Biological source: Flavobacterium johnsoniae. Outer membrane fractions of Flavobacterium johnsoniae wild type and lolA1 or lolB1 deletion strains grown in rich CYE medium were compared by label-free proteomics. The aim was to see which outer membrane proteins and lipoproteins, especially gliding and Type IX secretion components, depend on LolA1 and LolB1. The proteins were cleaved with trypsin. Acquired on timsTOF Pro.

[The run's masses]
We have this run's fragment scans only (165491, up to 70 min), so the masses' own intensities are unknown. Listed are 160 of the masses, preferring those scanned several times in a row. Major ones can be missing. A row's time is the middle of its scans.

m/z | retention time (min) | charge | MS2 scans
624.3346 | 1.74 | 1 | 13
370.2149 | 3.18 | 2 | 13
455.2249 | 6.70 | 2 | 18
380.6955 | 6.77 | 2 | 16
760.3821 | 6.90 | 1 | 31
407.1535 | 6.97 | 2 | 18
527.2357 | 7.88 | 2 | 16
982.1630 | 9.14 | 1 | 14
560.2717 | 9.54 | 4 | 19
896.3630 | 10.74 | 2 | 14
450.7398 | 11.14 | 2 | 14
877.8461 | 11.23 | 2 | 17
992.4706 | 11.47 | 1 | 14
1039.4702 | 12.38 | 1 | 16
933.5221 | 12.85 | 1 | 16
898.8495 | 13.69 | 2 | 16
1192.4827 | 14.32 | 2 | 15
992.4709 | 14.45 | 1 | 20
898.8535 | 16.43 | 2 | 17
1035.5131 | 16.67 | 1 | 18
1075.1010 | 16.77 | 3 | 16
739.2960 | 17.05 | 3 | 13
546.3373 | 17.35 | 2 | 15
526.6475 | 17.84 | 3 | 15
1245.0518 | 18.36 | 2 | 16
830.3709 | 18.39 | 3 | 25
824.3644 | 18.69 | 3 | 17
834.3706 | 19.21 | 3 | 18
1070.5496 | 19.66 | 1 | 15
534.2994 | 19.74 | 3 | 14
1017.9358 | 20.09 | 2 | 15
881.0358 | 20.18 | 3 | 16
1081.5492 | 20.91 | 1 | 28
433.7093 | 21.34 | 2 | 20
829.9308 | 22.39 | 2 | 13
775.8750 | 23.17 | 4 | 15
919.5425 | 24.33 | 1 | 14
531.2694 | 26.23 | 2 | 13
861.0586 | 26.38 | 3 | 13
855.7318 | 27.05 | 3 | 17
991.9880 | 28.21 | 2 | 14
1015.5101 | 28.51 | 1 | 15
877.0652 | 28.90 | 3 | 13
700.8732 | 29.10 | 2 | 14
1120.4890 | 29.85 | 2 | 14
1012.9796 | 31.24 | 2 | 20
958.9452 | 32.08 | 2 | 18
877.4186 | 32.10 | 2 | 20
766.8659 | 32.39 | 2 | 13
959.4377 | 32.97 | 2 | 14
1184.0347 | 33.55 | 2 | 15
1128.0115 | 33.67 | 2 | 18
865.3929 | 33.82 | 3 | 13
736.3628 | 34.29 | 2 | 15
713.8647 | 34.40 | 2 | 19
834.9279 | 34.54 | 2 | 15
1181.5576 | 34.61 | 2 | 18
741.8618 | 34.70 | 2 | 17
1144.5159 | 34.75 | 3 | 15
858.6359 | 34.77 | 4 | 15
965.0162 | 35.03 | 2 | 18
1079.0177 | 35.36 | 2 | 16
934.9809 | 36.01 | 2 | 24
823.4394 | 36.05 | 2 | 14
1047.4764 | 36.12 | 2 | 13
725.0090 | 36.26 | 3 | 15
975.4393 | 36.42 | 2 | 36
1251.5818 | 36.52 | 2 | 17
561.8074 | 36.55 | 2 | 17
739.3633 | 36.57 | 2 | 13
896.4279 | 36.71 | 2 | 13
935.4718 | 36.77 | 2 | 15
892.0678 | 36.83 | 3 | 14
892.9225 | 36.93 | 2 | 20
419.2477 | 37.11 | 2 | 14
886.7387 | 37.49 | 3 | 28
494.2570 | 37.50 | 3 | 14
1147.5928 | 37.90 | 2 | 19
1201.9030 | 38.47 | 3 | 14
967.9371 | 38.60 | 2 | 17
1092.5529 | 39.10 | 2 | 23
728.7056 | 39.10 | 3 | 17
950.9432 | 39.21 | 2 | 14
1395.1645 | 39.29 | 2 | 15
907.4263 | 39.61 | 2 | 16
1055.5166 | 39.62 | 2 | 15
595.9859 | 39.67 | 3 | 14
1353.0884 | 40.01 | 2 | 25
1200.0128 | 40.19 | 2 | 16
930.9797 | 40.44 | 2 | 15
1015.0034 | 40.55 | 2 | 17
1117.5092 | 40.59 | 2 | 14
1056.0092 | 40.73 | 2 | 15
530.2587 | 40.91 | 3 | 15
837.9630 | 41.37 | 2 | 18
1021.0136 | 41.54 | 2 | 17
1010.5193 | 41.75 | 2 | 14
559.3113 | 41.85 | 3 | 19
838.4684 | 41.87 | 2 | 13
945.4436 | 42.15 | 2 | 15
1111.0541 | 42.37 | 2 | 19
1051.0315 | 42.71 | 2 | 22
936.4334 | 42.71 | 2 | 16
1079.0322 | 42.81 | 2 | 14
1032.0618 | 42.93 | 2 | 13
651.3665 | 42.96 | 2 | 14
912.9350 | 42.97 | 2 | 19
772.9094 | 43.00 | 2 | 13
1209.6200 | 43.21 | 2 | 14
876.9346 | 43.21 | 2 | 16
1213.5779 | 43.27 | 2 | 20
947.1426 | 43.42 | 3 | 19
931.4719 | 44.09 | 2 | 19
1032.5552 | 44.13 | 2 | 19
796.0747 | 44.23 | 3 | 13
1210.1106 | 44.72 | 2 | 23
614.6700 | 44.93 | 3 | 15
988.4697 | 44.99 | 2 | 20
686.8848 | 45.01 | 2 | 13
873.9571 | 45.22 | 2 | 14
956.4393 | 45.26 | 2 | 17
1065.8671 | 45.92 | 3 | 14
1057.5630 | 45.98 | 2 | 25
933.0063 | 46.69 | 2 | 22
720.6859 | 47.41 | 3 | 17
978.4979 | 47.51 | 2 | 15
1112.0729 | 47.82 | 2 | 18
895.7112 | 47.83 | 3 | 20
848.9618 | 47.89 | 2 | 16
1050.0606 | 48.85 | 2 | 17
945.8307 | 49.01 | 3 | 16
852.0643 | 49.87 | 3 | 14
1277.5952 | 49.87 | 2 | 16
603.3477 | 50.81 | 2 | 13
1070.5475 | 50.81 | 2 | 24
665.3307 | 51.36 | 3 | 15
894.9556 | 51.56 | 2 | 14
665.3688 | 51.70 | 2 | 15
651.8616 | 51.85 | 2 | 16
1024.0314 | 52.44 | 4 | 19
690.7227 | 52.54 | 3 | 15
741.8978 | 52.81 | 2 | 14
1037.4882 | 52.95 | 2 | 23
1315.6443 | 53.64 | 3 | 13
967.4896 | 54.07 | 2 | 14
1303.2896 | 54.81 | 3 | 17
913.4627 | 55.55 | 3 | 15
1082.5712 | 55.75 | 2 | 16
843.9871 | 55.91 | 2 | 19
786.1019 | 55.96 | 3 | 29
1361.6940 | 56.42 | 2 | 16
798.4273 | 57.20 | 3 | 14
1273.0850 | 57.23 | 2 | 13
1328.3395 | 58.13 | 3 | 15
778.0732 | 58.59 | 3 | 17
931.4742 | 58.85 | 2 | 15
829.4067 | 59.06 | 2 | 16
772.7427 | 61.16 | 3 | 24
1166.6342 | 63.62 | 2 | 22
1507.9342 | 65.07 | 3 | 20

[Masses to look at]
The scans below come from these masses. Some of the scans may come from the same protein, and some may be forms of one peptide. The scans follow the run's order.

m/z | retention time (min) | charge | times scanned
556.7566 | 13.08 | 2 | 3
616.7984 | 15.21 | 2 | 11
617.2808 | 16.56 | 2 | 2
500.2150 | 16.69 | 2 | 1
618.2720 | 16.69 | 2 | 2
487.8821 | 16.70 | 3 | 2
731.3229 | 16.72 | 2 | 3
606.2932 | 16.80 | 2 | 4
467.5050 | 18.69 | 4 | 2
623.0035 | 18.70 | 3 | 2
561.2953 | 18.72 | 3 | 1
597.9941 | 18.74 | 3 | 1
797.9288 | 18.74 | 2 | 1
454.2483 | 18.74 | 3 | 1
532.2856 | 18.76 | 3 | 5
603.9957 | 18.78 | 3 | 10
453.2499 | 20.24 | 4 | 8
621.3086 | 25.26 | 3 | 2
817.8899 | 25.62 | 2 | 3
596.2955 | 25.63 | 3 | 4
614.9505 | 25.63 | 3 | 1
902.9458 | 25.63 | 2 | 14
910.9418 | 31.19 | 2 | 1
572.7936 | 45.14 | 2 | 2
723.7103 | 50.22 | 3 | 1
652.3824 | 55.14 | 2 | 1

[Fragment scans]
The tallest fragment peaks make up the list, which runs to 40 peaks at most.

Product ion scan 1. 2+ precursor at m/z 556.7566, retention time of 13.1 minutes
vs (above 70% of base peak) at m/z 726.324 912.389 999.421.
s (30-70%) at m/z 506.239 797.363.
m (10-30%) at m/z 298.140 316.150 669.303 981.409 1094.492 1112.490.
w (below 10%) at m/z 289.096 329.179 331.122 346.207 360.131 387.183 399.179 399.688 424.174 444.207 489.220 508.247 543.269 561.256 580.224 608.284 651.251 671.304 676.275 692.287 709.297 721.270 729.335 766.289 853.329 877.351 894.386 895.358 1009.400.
Peptide: LSDAGYC(+57.02)QAK, probability 99%
Fragment annotation: y9 = 999.421, y6 = 726.324, y8 = 912.389, y7 = 797.363, y4 = 506.239, y9-18 = 981.409, y5 = 669.303, b3-18 = 298.140, b3 = 316.150, b8 = 895.358, b4 = 387.183, y3 = 346.207, b5 = 444.207, y3-17 = 329.179, int SDAG = 331.122, int C(+57.02)Q = 289.096, y4-17 = 489.220, y6-17 = 709.297, y8-18 = 894.386, b8-18 = 877.351, y7^2 = 399.179, int C(+57.02)QA = 360.131

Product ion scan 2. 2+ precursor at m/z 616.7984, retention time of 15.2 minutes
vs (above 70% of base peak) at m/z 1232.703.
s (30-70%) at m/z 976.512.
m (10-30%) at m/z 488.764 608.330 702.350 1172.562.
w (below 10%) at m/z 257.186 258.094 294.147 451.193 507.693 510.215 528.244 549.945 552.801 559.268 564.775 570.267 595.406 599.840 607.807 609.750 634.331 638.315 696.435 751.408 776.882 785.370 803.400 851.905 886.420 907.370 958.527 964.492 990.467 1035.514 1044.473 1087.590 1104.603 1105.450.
Peptide: none found

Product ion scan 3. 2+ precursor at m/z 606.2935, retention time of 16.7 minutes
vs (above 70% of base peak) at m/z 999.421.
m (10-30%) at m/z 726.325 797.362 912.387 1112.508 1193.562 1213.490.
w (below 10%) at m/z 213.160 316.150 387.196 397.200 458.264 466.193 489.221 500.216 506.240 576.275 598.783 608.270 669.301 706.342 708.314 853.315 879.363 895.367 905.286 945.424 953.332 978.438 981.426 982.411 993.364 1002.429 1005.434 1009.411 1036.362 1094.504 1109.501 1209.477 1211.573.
Against scan 1, the neutral mass is about 99.07 Da heavier. Recurring here: scan 1's y4, y5, y6, y7, y8 and y9.
Peptide: VLSDAGYC(+57.02)QAK, probability 99%
Fragment annotation: y9 = 999.421, y6 = 726.325, y8 = 912.387, y7 = 797.362, y10 = 1112.508, parent = 1211.573, y5 = 669.301, y10-18 = 1094.504, y4 = 506.240, int LSD = 316.150, b7 = 706.342, y8-17 = 895.367, y9^2 = 500.216, b2 = 213.160

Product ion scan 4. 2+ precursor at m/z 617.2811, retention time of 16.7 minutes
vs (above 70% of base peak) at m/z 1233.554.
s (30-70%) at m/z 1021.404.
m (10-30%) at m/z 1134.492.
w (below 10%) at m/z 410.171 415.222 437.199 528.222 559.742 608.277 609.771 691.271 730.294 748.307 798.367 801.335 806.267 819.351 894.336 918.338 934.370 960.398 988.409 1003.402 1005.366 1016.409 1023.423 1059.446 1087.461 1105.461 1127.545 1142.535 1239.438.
Peptide: no reliable match

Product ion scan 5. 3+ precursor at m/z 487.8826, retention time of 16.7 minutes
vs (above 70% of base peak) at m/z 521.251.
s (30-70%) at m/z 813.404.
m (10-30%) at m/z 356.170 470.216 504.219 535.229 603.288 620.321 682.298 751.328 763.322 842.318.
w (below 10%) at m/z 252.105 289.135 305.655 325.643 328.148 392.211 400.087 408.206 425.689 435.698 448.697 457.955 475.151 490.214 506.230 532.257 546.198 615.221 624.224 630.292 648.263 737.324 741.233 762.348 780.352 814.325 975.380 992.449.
Peptide: FAHNPDC(+57.02)VNTMR, probability 90%
Fragment annotation: y4 = 521.251, b4 = 470.216, b6 = 682.298, b3 = 356.170, y5 = 620.321, y6-17 = 763.322, y5-17 = 603.288, y6 = 780.352, y2-17 = 289.135, y6-18 = 762.348

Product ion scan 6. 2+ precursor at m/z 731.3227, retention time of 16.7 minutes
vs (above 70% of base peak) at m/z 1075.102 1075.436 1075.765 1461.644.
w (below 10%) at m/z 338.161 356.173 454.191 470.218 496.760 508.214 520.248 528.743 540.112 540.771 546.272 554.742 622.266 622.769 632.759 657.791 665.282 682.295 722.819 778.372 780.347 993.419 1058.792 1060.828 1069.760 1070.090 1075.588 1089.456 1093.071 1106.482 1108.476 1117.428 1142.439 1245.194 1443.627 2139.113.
The same neutral mass as scan 5, in a different charge state and at about the same time. Shared peaks include that scan's b3, b4, b6 and y6.
Peptide: FAHNPDC(+57.02)VNTMR, probability 90%
Fragment annotation: parent = 1461.644, b4 = 470.218, y10^2 = 622.266, b3 = 356.173, y9 = 1106.482, y6 = 780.347, y11^2 = 657.791, b3-18 = 338.161, b6 = 682.295, y9-17 = 1089.456, parent-17^2 = 722.819

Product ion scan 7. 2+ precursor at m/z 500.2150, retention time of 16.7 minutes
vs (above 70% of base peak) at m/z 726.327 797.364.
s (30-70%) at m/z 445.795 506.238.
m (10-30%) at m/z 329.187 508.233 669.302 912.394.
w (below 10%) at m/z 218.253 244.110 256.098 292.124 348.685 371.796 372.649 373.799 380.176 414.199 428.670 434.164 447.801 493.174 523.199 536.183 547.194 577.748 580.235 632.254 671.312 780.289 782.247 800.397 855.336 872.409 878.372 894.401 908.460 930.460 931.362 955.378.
Against scan 1, this peptide measures about 113.08 Da lighter. The peaks in common include scan 1's y4, y5, y6, y7 and y8.
Peptide: SDAGYC(+57.02)QAK, probability 99%
Fragment annotation: y6 = 726.327, y7 = 797.364, y4 = 506.238, y5 = 669.302, y8 = 912.394, y3-17 = 329.187, int YC(+57.02)QA = 523.199

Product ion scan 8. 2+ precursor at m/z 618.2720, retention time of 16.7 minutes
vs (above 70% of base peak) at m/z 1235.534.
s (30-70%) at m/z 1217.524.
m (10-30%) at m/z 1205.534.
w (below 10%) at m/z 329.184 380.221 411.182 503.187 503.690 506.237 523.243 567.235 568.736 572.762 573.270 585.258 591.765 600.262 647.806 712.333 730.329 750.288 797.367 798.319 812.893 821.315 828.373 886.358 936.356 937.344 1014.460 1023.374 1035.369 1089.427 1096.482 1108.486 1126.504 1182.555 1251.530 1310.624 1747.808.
Peptide: VLSDAGYC(+57.02)QAK plus an aluminium ion in place of three protons (+23.958 Da), site not determined, probability 40%
Fragment annotation: parent = 1235.534, y9 = 1023.374, b6 = 567.235, y7 = 797.367, y4 = 506.237, y3-17 = 329.184, y8 = 936.356, b10 = 1089.427, y10^2 = 568.736, y9-18^2 = 503.187

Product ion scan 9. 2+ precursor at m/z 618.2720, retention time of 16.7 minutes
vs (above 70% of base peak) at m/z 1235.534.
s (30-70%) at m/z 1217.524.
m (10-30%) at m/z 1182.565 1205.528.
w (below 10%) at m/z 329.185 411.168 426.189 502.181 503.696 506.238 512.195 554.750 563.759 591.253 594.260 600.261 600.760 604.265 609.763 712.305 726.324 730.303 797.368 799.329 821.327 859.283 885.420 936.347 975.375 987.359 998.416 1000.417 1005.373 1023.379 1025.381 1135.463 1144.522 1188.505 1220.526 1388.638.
Peptide: VLSDAGYC(+57.02)QAK with an aluminium ion in place of three protons (+23.958 Da) (unlocalised), probability 40%
Fragment annotation: parent = 1235.534, parent-17^2 = 609.763, y9^2 = 512.195, y9 = 1023.379, b7 = 730.303, y9-18 = 1005.373, y4 = 506.238, y6 = 726.324, y8 = 936.347, y7 = 797.368, y3-17 = 329.185

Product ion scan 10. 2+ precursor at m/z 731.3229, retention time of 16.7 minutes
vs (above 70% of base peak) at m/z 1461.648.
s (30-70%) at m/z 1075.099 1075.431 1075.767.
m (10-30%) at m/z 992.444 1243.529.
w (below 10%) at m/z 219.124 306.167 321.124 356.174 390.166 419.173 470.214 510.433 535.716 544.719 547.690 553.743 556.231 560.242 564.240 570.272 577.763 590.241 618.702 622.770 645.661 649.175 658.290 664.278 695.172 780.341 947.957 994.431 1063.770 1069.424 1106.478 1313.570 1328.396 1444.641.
Same precursor as scan 6 and at about the same time. The peaks in common include scan 6's b3, b4, y6 and y9.
Peptide: FAHNPDC(+57.02)VNTMR, probability 90%
Fragment annotation: parent = 1461.648, y8 = 992.444, y10 = 1243.529, b4 = 470.214, y6 = 780.341, b3 = 356.174, y9 = 1106.478, y9^2 = 553.743, y2 = 306.167, b6-18 = 664.278

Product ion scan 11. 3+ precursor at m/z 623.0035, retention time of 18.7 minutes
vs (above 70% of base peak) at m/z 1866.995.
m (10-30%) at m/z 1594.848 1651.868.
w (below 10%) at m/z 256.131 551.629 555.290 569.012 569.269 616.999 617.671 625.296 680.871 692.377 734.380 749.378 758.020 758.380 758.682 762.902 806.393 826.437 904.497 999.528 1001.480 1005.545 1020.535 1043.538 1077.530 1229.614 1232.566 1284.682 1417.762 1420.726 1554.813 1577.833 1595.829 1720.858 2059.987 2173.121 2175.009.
Peptide: SKPH(+57.02)LNIGTIGHVDHGK, probability 60%; or SKPHLNIGTIGH(+57.02)VDHGK, probability 10%
The doubt is over which residue is modified.
Fragment annotation for the leading candidate: parent = 1866.995, y15 = 1651.868, y7 = 749.378, y15^2 = 826.437, parent-18^3 = 616.999, b8 = 904.497, y14 = 1554.813, b9 = 1005.545, y13^2 = 680.871, y10 = 1020.535, y5 = 555.290, b16 = 1720.858

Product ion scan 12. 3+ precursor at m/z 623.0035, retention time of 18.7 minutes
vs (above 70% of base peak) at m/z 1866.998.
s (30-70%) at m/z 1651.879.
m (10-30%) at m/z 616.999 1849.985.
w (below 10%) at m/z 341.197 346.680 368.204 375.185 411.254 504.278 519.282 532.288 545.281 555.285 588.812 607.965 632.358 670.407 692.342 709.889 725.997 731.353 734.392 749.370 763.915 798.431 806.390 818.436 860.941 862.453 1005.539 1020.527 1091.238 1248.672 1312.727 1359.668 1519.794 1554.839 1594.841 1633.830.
Peptide: SK(+57.02)PHLNIGTIGHVDHGK, probability 55%; or SKPH(+57.02)LNIGTIGHVDHGK, probability 10%; or (+57.02)-SKPHLNIGTIGHVDHGK, probability 5%
The doubt is over which residue is modified.
Fragment annotation for the leading candidate: parent = 1866.998, parent-18^3 = 616.999, y15 = 1594.841, y8 = 862.453, y7 = 749.370, b14^2 = 763.915, b12 = 1312.727, b9 = 1005.539, y5 = 555.285, y15^3 = 532.288, y3 = 341.197, y6 = 692.342, b16^2 = 860.941, y7-18 = 731.353, y10 = 1020.527, y7^2 = 375.185, y6^2 = 346.680, b6 = 734.392

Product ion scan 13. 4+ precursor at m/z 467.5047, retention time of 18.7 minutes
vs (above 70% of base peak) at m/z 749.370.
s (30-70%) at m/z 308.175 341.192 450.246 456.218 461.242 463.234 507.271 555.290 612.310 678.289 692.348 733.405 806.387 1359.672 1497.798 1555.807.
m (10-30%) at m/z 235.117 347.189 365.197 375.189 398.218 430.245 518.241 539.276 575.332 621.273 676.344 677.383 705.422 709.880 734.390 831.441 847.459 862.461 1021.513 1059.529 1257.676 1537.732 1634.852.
Peptide: no confident match

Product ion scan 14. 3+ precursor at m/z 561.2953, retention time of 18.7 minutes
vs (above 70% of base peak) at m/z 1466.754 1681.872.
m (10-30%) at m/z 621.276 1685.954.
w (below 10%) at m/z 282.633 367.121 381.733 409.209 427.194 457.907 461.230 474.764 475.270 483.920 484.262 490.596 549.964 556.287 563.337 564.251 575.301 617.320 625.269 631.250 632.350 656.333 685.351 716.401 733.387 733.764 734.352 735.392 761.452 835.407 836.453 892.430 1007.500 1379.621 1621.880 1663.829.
Peptide: SKPHLNIGTIGHVDHG, probability 99%
Fragment annotation: y14 = 1466.754, parent = 1681.872, y6 = 621.276, y8 = 835.407, y5 = 564.251, y13^2 = 685.351, b14^2 = 735.392, y8-18^2 = 409.209, y7 = 734.352, y4 = 427.194, b5 = 563.337, int PHLNIG = 632.350, y9 = 892.430, y5^2 = 282.633, b9^2 = 474.764

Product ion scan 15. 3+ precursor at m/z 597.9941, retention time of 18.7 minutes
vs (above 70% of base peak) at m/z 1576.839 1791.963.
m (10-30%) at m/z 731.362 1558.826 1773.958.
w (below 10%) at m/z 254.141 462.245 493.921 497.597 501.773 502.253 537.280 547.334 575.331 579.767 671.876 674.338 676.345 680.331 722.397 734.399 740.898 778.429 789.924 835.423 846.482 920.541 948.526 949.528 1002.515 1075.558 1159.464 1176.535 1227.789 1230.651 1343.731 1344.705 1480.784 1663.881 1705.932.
Peptide: SKPHLNIGTIGHVD(-18.01)HGK, probability 30%
Fragment annotation: y15 = 1576.839, parent = 1791.963, y7 = 731.362, y15-18 = 1558.826, int PHLNI = 575.331, y6 = 674.338, y10 = 1002.515, b9 = 948.526, y5 = 537.280, int PHLN = 462.245

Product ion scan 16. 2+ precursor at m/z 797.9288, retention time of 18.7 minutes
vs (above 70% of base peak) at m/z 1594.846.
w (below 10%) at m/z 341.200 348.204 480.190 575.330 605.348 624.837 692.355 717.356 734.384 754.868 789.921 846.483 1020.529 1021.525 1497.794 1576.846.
Peptide: PHLNIGTIGHVDHGK, probability 90%
Fragment annotation: parent = 1594.846, y14 = 1497.794, b8 = 846.483, b5 = 575.330, y10 = 1020.529, y6 = 692.355, b3 = 348.204

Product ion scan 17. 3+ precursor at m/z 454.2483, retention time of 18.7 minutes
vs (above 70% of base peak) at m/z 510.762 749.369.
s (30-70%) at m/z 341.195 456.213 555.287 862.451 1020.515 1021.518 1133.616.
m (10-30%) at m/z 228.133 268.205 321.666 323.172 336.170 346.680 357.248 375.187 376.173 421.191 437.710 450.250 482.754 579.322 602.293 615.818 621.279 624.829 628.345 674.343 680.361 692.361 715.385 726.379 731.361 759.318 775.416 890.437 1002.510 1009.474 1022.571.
Peptide: LNIGTIGHVDHGK, probability 99%
Fragment annotation: y7 = 749.369, y10^2 = 510.762, y3 = 341.195, y8 = 862.451, y10 = 1020.515, y4 = 456.213, y5 = 555.287, y11 = 1133.616, y7^2 = 375.187, y10-18 = 1002.510, y7-18 = 731.361, b2 = 228.133, y6-18 = 674.343, y6^2 = 346.680, y12-17^2 = 615.818, y6 = 692.361

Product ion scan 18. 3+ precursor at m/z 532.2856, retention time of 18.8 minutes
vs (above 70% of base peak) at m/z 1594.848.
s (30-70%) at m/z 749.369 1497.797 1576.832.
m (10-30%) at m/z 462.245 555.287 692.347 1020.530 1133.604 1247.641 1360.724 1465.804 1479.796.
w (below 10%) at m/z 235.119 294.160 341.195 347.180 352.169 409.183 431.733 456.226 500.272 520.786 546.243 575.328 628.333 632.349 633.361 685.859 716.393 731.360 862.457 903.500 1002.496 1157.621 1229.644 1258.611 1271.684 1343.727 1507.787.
Same neutral mass as scan 16, in a different charge state and at about the same time. Recurring here: scan 16's b5, y6, y10 and y14.
Peptide: PHLNIGTIGHVDHGK, probability 99%
Fragment annotation: parent = 1594.848, y14 = 1497.797, y7 = 749.369, y13 = 1360.724, y10 = 1020.530, y6 = 692.347, y11 = 1133.604, y5 = 555.287, y12 = 1247.641, y14-18 = 1479.796, b4 = 462.245, b2 = 235.119, y10-18 = 1002.496, b6 = 632.349, y12-18 = 1229.644, y8 = 862.457, y3 = 341.195, y4 = 456.226, y13-17 = 1343.727, b5 = 575.328, b9 = 903.500, y7-18 = 731.360, y8^2 = 431.733, int GHVD = 409.183, b10^2 = 520.786

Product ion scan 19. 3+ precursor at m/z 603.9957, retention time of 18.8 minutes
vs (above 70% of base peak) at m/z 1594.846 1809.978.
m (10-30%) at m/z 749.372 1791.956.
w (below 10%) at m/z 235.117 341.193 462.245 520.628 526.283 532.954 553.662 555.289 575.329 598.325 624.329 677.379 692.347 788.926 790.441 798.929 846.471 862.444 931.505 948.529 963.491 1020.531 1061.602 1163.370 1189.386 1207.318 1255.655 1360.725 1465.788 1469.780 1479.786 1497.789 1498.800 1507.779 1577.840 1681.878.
Relative to scan 14, the neutral mass is about 128.10 Da heavier. Shifted by that mass: scan 14's y4 to 555.289 (y5 here), y5 to 692.347 (y6 here), y6 to 749.372 (y7 here), y7 to 862.444 (y8 here), y8 to 963.491 (y9 here).
Peptide: SKPHLNIGTIGHVDHGK, probability 99%
Fragment annotation: parent = 1809.978, y15 = 1594.846, y7 = 749.372, y13 = 1360.725, y15-17 = 1577.840, y6 = 692.347, y14 M+1 = 1498.800, y10 = 1020.531, y14 = 1497.789, b9 = 948.529, y5 = 555.289, y8 = 862.444, b14 = 1469.780, parent-17^3 = 598.325, y3 = 341.193, int PHLNI = 575.329, int PH = 235.117, y9 = 963.491, b9-17 = 931.505, y12^2 = 624.329, b6 = 677.379, y15-18^2 = 788.926, int PHLN = 462.245, b10 = 1061.602, y14-18 = 1479.786

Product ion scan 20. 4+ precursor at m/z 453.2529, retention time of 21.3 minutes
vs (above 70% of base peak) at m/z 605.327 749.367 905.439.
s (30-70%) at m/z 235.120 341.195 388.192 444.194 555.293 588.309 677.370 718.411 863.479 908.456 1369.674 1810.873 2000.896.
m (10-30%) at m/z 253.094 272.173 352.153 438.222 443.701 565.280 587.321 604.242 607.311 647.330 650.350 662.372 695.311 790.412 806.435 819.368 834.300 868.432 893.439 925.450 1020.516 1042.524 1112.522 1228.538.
Same neutral mass as scan 19, in a different charge state, but 3 min later. Shared peaks include that scan's b6, y3, y5, y7 and y10.
Peptide: SKPHLNIGTIGHVDHGK, probability 90%
Fragment annotation: y7 = 749.367, y5 = 555.293, b6 = 677.370, y3 = 341.195, y10 = 1020.516

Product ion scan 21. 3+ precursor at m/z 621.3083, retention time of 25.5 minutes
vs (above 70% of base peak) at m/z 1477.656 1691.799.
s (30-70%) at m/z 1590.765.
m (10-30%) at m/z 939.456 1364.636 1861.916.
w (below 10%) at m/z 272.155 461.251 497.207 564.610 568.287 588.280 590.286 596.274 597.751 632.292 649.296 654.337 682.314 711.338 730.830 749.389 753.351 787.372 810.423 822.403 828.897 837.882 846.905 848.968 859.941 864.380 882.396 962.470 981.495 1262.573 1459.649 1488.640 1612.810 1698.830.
Peptide: GITINTSH(+57.02)VEYETANR, probability 75%
Fragment annotation: y14 = 1691.799, y12 = 1477.656, y13 = 1590.765, y12-18 = 1459.649, y10 = 1262.573, y14-17^2 = 837.882, y7 = 882.396, y11^2 = 682.314, y9^2 = 588.280, y6 = 753.351, y4 = 461.251, y7-18 = 864.380, y12-17^2 = 730.830, y5 = 590.286, int NTSH(+57.02) = 497.207, b14^2 = 787.372

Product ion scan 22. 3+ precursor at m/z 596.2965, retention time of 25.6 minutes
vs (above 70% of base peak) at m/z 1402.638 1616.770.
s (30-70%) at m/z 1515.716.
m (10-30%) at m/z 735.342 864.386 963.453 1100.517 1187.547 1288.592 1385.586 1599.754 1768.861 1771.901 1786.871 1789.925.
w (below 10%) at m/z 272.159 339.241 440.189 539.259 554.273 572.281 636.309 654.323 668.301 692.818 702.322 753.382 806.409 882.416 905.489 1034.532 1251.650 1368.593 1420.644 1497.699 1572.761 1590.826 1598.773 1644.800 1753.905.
Peptide: GITINTSHVEYET(-18.01)ANR, probability 55%; or GITINTSHVEYE(-18.01)TANR, probability 30%
The doubt is over which residue is modified.
Fragment annotation for the leading candidate: y14 = 1616.770, y12 = 1402.638, y13 = 1515.716, y7 = 864.386, y11 = 1288.592, y9 = 1100.517, y10 = 1187.547, y8 = 963.453, y6 = 735.342, y14-17 = 1599.754, parent = 1786.871, y5 = 572.281, b8-18 = 806.409, y12-18^2 = 692.818, y13-18 = 1497.699, y14-18 = 1598.773, b9-18 = 905.489, b10-18 = 1034.532, y5-18 = 554.273, b3 = 272.159, int NTSH = 440.189

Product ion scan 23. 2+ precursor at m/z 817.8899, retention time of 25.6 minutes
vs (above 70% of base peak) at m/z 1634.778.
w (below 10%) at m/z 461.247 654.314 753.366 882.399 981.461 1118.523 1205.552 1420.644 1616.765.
Peptide: TINTSHVEYETANR, probability 99%
Fragment annotation: parent = 1634.778, y12 = 1420.644, y7 = 882.399, y9 = 1118.523, y8 = 981.461, y10 = 1205.552, b6 = 654.314, y4 = 461.247

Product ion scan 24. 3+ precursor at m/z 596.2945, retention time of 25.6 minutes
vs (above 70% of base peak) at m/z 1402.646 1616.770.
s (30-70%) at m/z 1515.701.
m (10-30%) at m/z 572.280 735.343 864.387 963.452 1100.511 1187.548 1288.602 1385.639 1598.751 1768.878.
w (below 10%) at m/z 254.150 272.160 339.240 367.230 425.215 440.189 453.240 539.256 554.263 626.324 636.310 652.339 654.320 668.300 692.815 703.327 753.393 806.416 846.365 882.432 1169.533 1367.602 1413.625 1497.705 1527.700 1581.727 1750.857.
Peptide: GITINTSHVEYET(-18.01)ANR, probability 60%; or GITINTSHVEYE(-18.01)TANR, probability 30%
The doubt is over which residue is modified.
Fragment annotation for the leading candidate: y14 = 1616.770, y12 = 1402.646, y13 = 1515.701, y7 = 864.387, y9 = 1100.511, y11 = 1288.602, y8 = 963.452, y10 = 1187.548, y6 = 735.343, y14-18 = 1598.751, y5 = 572.280, int NTSH = 440.189, y13-18 = 1497.705, y12-18^2 = 692.815, y5-18 = 554.263, b3 = 272.160, b8-18 = 806.416, b4-18 = 367.230, y10-18 = 1169.533, b3-18 = 254.150, y7-18 = 846.365, int TSHV = 425.215, b9-18^2 = 453.240

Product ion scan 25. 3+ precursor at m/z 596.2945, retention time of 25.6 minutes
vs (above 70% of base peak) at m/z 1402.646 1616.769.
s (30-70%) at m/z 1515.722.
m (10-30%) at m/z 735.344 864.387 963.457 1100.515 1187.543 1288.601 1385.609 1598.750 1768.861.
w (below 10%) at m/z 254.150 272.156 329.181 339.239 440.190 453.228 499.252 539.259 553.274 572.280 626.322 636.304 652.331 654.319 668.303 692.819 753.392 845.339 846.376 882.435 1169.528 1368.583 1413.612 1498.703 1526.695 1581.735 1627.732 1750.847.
Peptide: GITINTSHVEYET(-18.01)ANR, probability 55%; or GITINTSHVEYE(-18.01)TANR, probability 30%
The doubt is over which residue is modified.
Fragment annotation for the leading candidate: y14 = 1616.769, y12 = 1402.646, y13 = 1515.722, y7 = 864.387, y9 = 1100.515, y12-17 = 1385.609, y10 = 1187.543, y11 = 1288.601, y6 = 735.344, y8 = 963.457, y14-18 = 1598.750, y5 = 572.280, y12-18^2 = 692.819, int NTSH = 440.190, b3-18 = 254.150, y7-18 = 846.376, y10-18 = 1169.528, int TIN = 329.181

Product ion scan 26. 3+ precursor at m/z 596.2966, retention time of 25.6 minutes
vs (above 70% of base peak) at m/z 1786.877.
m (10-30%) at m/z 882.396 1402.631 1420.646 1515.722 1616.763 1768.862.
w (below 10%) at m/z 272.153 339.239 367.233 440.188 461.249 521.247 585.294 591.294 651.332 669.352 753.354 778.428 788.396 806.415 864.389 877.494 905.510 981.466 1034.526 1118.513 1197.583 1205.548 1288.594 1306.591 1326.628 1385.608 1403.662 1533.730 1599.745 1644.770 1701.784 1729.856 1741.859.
Against scan 23, this peptide measures about 152.10 Da heavier. Recurring here: scan 23's y4, y7, y8, y9 and y10. Shifted by that mass: scan 23's b6 to 806.415 (b8 here).
Peptide: GITINT(-18.01)SHVEYETANR, probability 60%; or GIT(-18.01)INTSHVEYETANR, probability 20%; or GITINTS(-18.01)HVEYETANR, probability 5%
The doubt is over which residue is modified.
Fragment annotation for the leading candidate: parent = 1786.877, y12 = 1402.631, y14 = 1616.763, y7 = 882.396, y13 = 1515.722, b8 = 806.415, b10 = 1034.526, y6 = 753.354, y9 = 1118.513, y15 = 1729.856, y8 = 981.466, y4 = 461.249, b7 = 669.352, y12-17 = 1385.608, b4-18 = 367.233, b8-18 = 788.396, y10 = 1205.548, b11 = 1197.583, y11 = 1288.594, b12 = 1326.628, y7-18 = 864.389, y14-17 = 1599.745

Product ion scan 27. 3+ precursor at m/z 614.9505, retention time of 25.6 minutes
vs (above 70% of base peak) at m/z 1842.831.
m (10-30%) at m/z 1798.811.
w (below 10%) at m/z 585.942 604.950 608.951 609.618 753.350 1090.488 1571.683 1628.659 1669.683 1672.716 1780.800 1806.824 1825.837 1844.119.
Peptide: GITINTSHVEYETANR plus a potassium ion in place of a proton (+37.956 Da), site not determined, probability 40%
Fragment annotation: parent = 1842.831, y14 = 1672.716, b10 = 1090.488, y6 = 753.350, parent-18^3 = 608.951, y13 = 1571.683

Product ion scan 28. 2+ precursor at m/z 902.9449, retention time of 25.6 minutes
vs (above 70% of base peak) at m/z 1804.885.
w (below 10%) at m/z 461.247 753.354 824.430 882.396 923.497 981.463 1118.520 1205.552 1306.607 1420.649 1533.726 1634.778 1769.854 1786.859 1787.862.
Relative to scan 23, this peptide measures about 170.11 Da heavier. Recurring here: scan 23's y4, y7, y8, y9, y10 and y12. Shifted by that mass: that scan's b6 to 824.430 (b8 here).
Peptide: GITINTSHVEYETANR, probability 99%
Fragment annotation: parent = 1804.885, y14 = 1634.778, y12 = 1420.649, y7 = 882.396, y10 = 1205.552, y13 = 1533.726, y9 = 1118.520, y8 = 981.463, b9 = 923.497, y6 = 753.354, y11 = 1306.607, y4 = 461.247, b8 = 824.430

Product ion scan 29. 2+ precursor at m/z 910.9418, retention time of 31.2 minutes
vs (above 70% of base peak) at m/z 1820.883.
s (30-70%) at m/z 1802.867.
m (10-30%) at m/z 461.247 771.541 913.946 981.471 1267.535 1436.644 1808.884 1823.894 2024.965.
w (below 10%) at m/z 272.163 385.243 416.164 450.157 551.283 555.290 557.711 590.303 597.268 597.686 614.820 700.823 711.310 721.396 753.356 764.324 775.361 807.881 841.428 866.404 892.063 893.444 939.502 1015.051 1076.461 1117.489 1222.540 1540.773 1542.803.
Peptide: GITINTSH(+15.99)VEYETANR, probability 40%
Fragment annotation: parent = 1820.883, y12 = 1436.644, y4 = 461.247, y8 = 981.471, y9-17 = 1117.489, y13^2 = 775.361, b3 = 272.163, b4 = 385.243, b9 = 939.502, y6 = 753.356

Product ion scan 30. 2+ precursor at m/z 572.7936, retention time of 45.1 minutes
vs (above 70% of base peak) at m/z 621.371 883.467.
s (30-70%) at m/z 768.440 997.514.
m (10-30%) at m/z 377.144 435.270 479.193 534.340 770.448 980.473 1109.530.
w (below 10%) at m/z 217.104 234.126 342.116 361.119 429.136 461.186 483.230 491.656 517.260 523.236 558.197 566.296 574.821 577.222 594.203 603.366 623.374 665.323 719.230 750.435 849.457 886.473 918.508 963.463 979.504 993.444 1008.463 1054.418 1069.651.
Peptide: FNDFSVFIR, probability 99%
Fragment annotation: y5 = 621.371, y7 = 883.467, y6 = 768.440, y8 = 997.514, y3 = 435.270, b3 = 377.144, y4 = 534.340, y8-18 = 979.504, a2 = 234.126, y6-18 = 750.435, y5-18 = 603.366

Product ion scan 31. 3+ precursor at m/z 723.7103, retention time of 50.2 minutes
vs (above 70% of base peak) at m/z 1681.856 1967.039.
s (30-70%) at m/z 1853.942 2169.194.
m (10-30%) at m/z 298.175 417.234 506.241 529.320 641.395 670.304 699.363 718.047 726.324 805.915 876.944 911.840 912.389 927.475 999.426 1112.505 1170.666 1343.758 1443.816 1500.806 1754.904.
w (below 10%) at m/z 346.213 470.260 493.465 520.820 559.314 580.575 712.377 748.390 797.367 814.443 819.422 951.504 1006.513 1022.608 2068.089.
Relative to scan 3, this peptide measures about 957.54 Da heavier. Recurring here: scan 3's y4, y6, y7, y8, y9 and y10.
Peptide: TTLTAAITK(+57.02)VLSDAGYC(+57.02)QAK, probability 70%
Fragment annotation: y18 = 1967.039, y15 = 1681.856, y17 = 1853.942, y6 = 726.324, y9 = 999.426, y8 = 912.389, y16^2 = 876.944, b15 = 1500.806, parent-17^3 = 718.047, y17^2 = 927.475, b14 = 1443.816, y10 = 1112.505, b4 = 417.234, y4 = 506.241, b3-18 = 298.175, b10^2 = 529.320, y14^2 = 805.915, y19 = 2068.089, b5-18 = 470.260, b6 = 559.314, y3 = 346.213, y7 = 797.367

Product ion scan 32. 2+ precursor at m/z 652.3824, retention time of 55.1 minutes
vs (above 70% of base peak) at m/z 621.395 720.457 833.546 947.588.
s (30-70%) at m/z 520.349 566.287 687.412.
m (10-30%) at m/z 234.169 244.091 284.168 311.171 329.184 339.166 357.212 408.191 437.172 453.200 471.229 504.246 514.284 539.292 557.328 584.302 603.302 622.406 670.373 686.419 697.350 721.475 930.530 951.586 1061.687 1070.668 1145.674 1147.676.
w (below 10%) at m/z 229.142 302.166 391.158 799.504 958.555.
Peptide: ENLNLVTFLIK, probability 99%
Fragment annotation: y6 = 720.457, y8 = 947.588, y5 = 621.395, y7 = 833.546, b5-18 = 566.287, y4 = 520.349, b3-18 = 339.166, a3 = 329.184, b2 = 244.091, b5 = 584.302

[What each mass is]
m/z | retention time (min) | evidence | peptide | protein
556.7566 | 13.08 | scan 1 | LSDAGYC(+57.02)QAK | tuf
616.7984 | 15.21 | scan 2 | unknown | -
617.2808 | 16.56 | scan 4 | unknown | -
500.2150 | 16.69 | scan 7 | SDAGYC(+57.02)QAK | tuf
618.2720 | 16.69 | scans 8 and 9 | VLSDAGYC(+57.02)QAK with an aluminium ion in place of three protons (+23.958 Da); the site is not settled (only a guess) | tuf, if the peptide is right
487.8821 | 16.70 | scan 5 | FAHNPDC(+57.02)VNTMR | Acyltransferase 3 domain-containing protein (A5FK91)
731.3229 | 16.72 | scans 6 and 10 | FAHNPDC(+57.02)VNTMR | Acyltransferase 3 domain-containing protein (A5FK91)
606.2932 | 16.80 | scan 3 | VLSDAGYC(+57.02)QAK | tuf
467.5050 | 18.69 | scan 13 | unknown | -
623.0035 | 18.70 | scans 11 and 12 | SKPH(+57.02)LNIGTIGHVDHGK (uncertain) | tuf, if the peptide is right
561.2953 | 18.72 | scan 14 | SKPHLNIGTIGHVDHG | tuf
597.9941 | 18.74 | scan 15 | SKPHLNIGTIGHVD(-18.01)HGK (only a guess) | tuf, if the peptide is right
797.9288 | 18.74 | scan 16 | PHLNIGTIGHVDHGK | tuf
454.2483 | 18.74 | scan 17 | LNIGTIGHVDHGK | tuf
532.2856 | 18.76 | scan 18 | PHLNIGTIGHVDHGK | tuf
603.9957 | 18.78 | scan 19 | SKPHLNIGTIGHVDHGK | tuf
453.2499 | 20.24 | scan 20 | SKPHLNIGTIGHVDHGK | tuf
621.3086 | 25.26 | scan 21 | GITINTSH(+57.02)VEYETANR (uncertain) | tuf, if the peptide is right
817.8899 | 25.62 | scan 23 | TINTSHVEYETANR | tuf
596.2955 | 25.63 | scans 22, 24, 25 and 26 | GITINTSHVEYET(-18.01)ANR (site uncertain) | tuf
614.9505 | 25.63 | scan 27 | GITINTSHVEYETANR, carrying a potassium ion in place of a proton (+37.956 Da) at an undetermined site (only a guess) | tuf, if the peptide is right
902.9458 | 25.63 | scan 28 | GITINTSHVEYETANR | tuf
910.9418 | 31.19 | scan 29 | GITINTSH(+15.99)VEYETANR (only a guess) | tuf, if the peptide is right
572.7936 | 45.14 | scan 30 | FNDFSVFIR | Acyltransferase 3 domain-containing protein (A5FK91)
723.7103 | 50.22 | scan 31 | TTLTAAITK(+57.02)VLSDAGYC(+57.02)QAK (uncertain) | tuf, if the peptide is right
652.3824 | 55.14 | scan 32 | ENLNLVTFLIK | Acyltransferase 3 domain-containing protein (A5FK91)

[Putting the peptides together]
- Scans 1, 3, 7, 14, 16, 17, 18, 19, 20, 22, 23, 24, 25, 26 and 28: 9 peptides of Elongation factor Tu (tuf, A5FIJ9). These scans cover residues 9-25, 35-45 and 60-75 of its 395 residues. Scans 8, 9, 11, 12, 15, 21, 27, 29 and 31 may belong here too.
- Scans 5, 6, 10, 30 and 32: 3 peptides of Acyltransferase 3 domain-containing protein (Fjoh_1350, A5FK91). These scans cover residues 81-89, 122-132 and 247-258 of its 359 residues.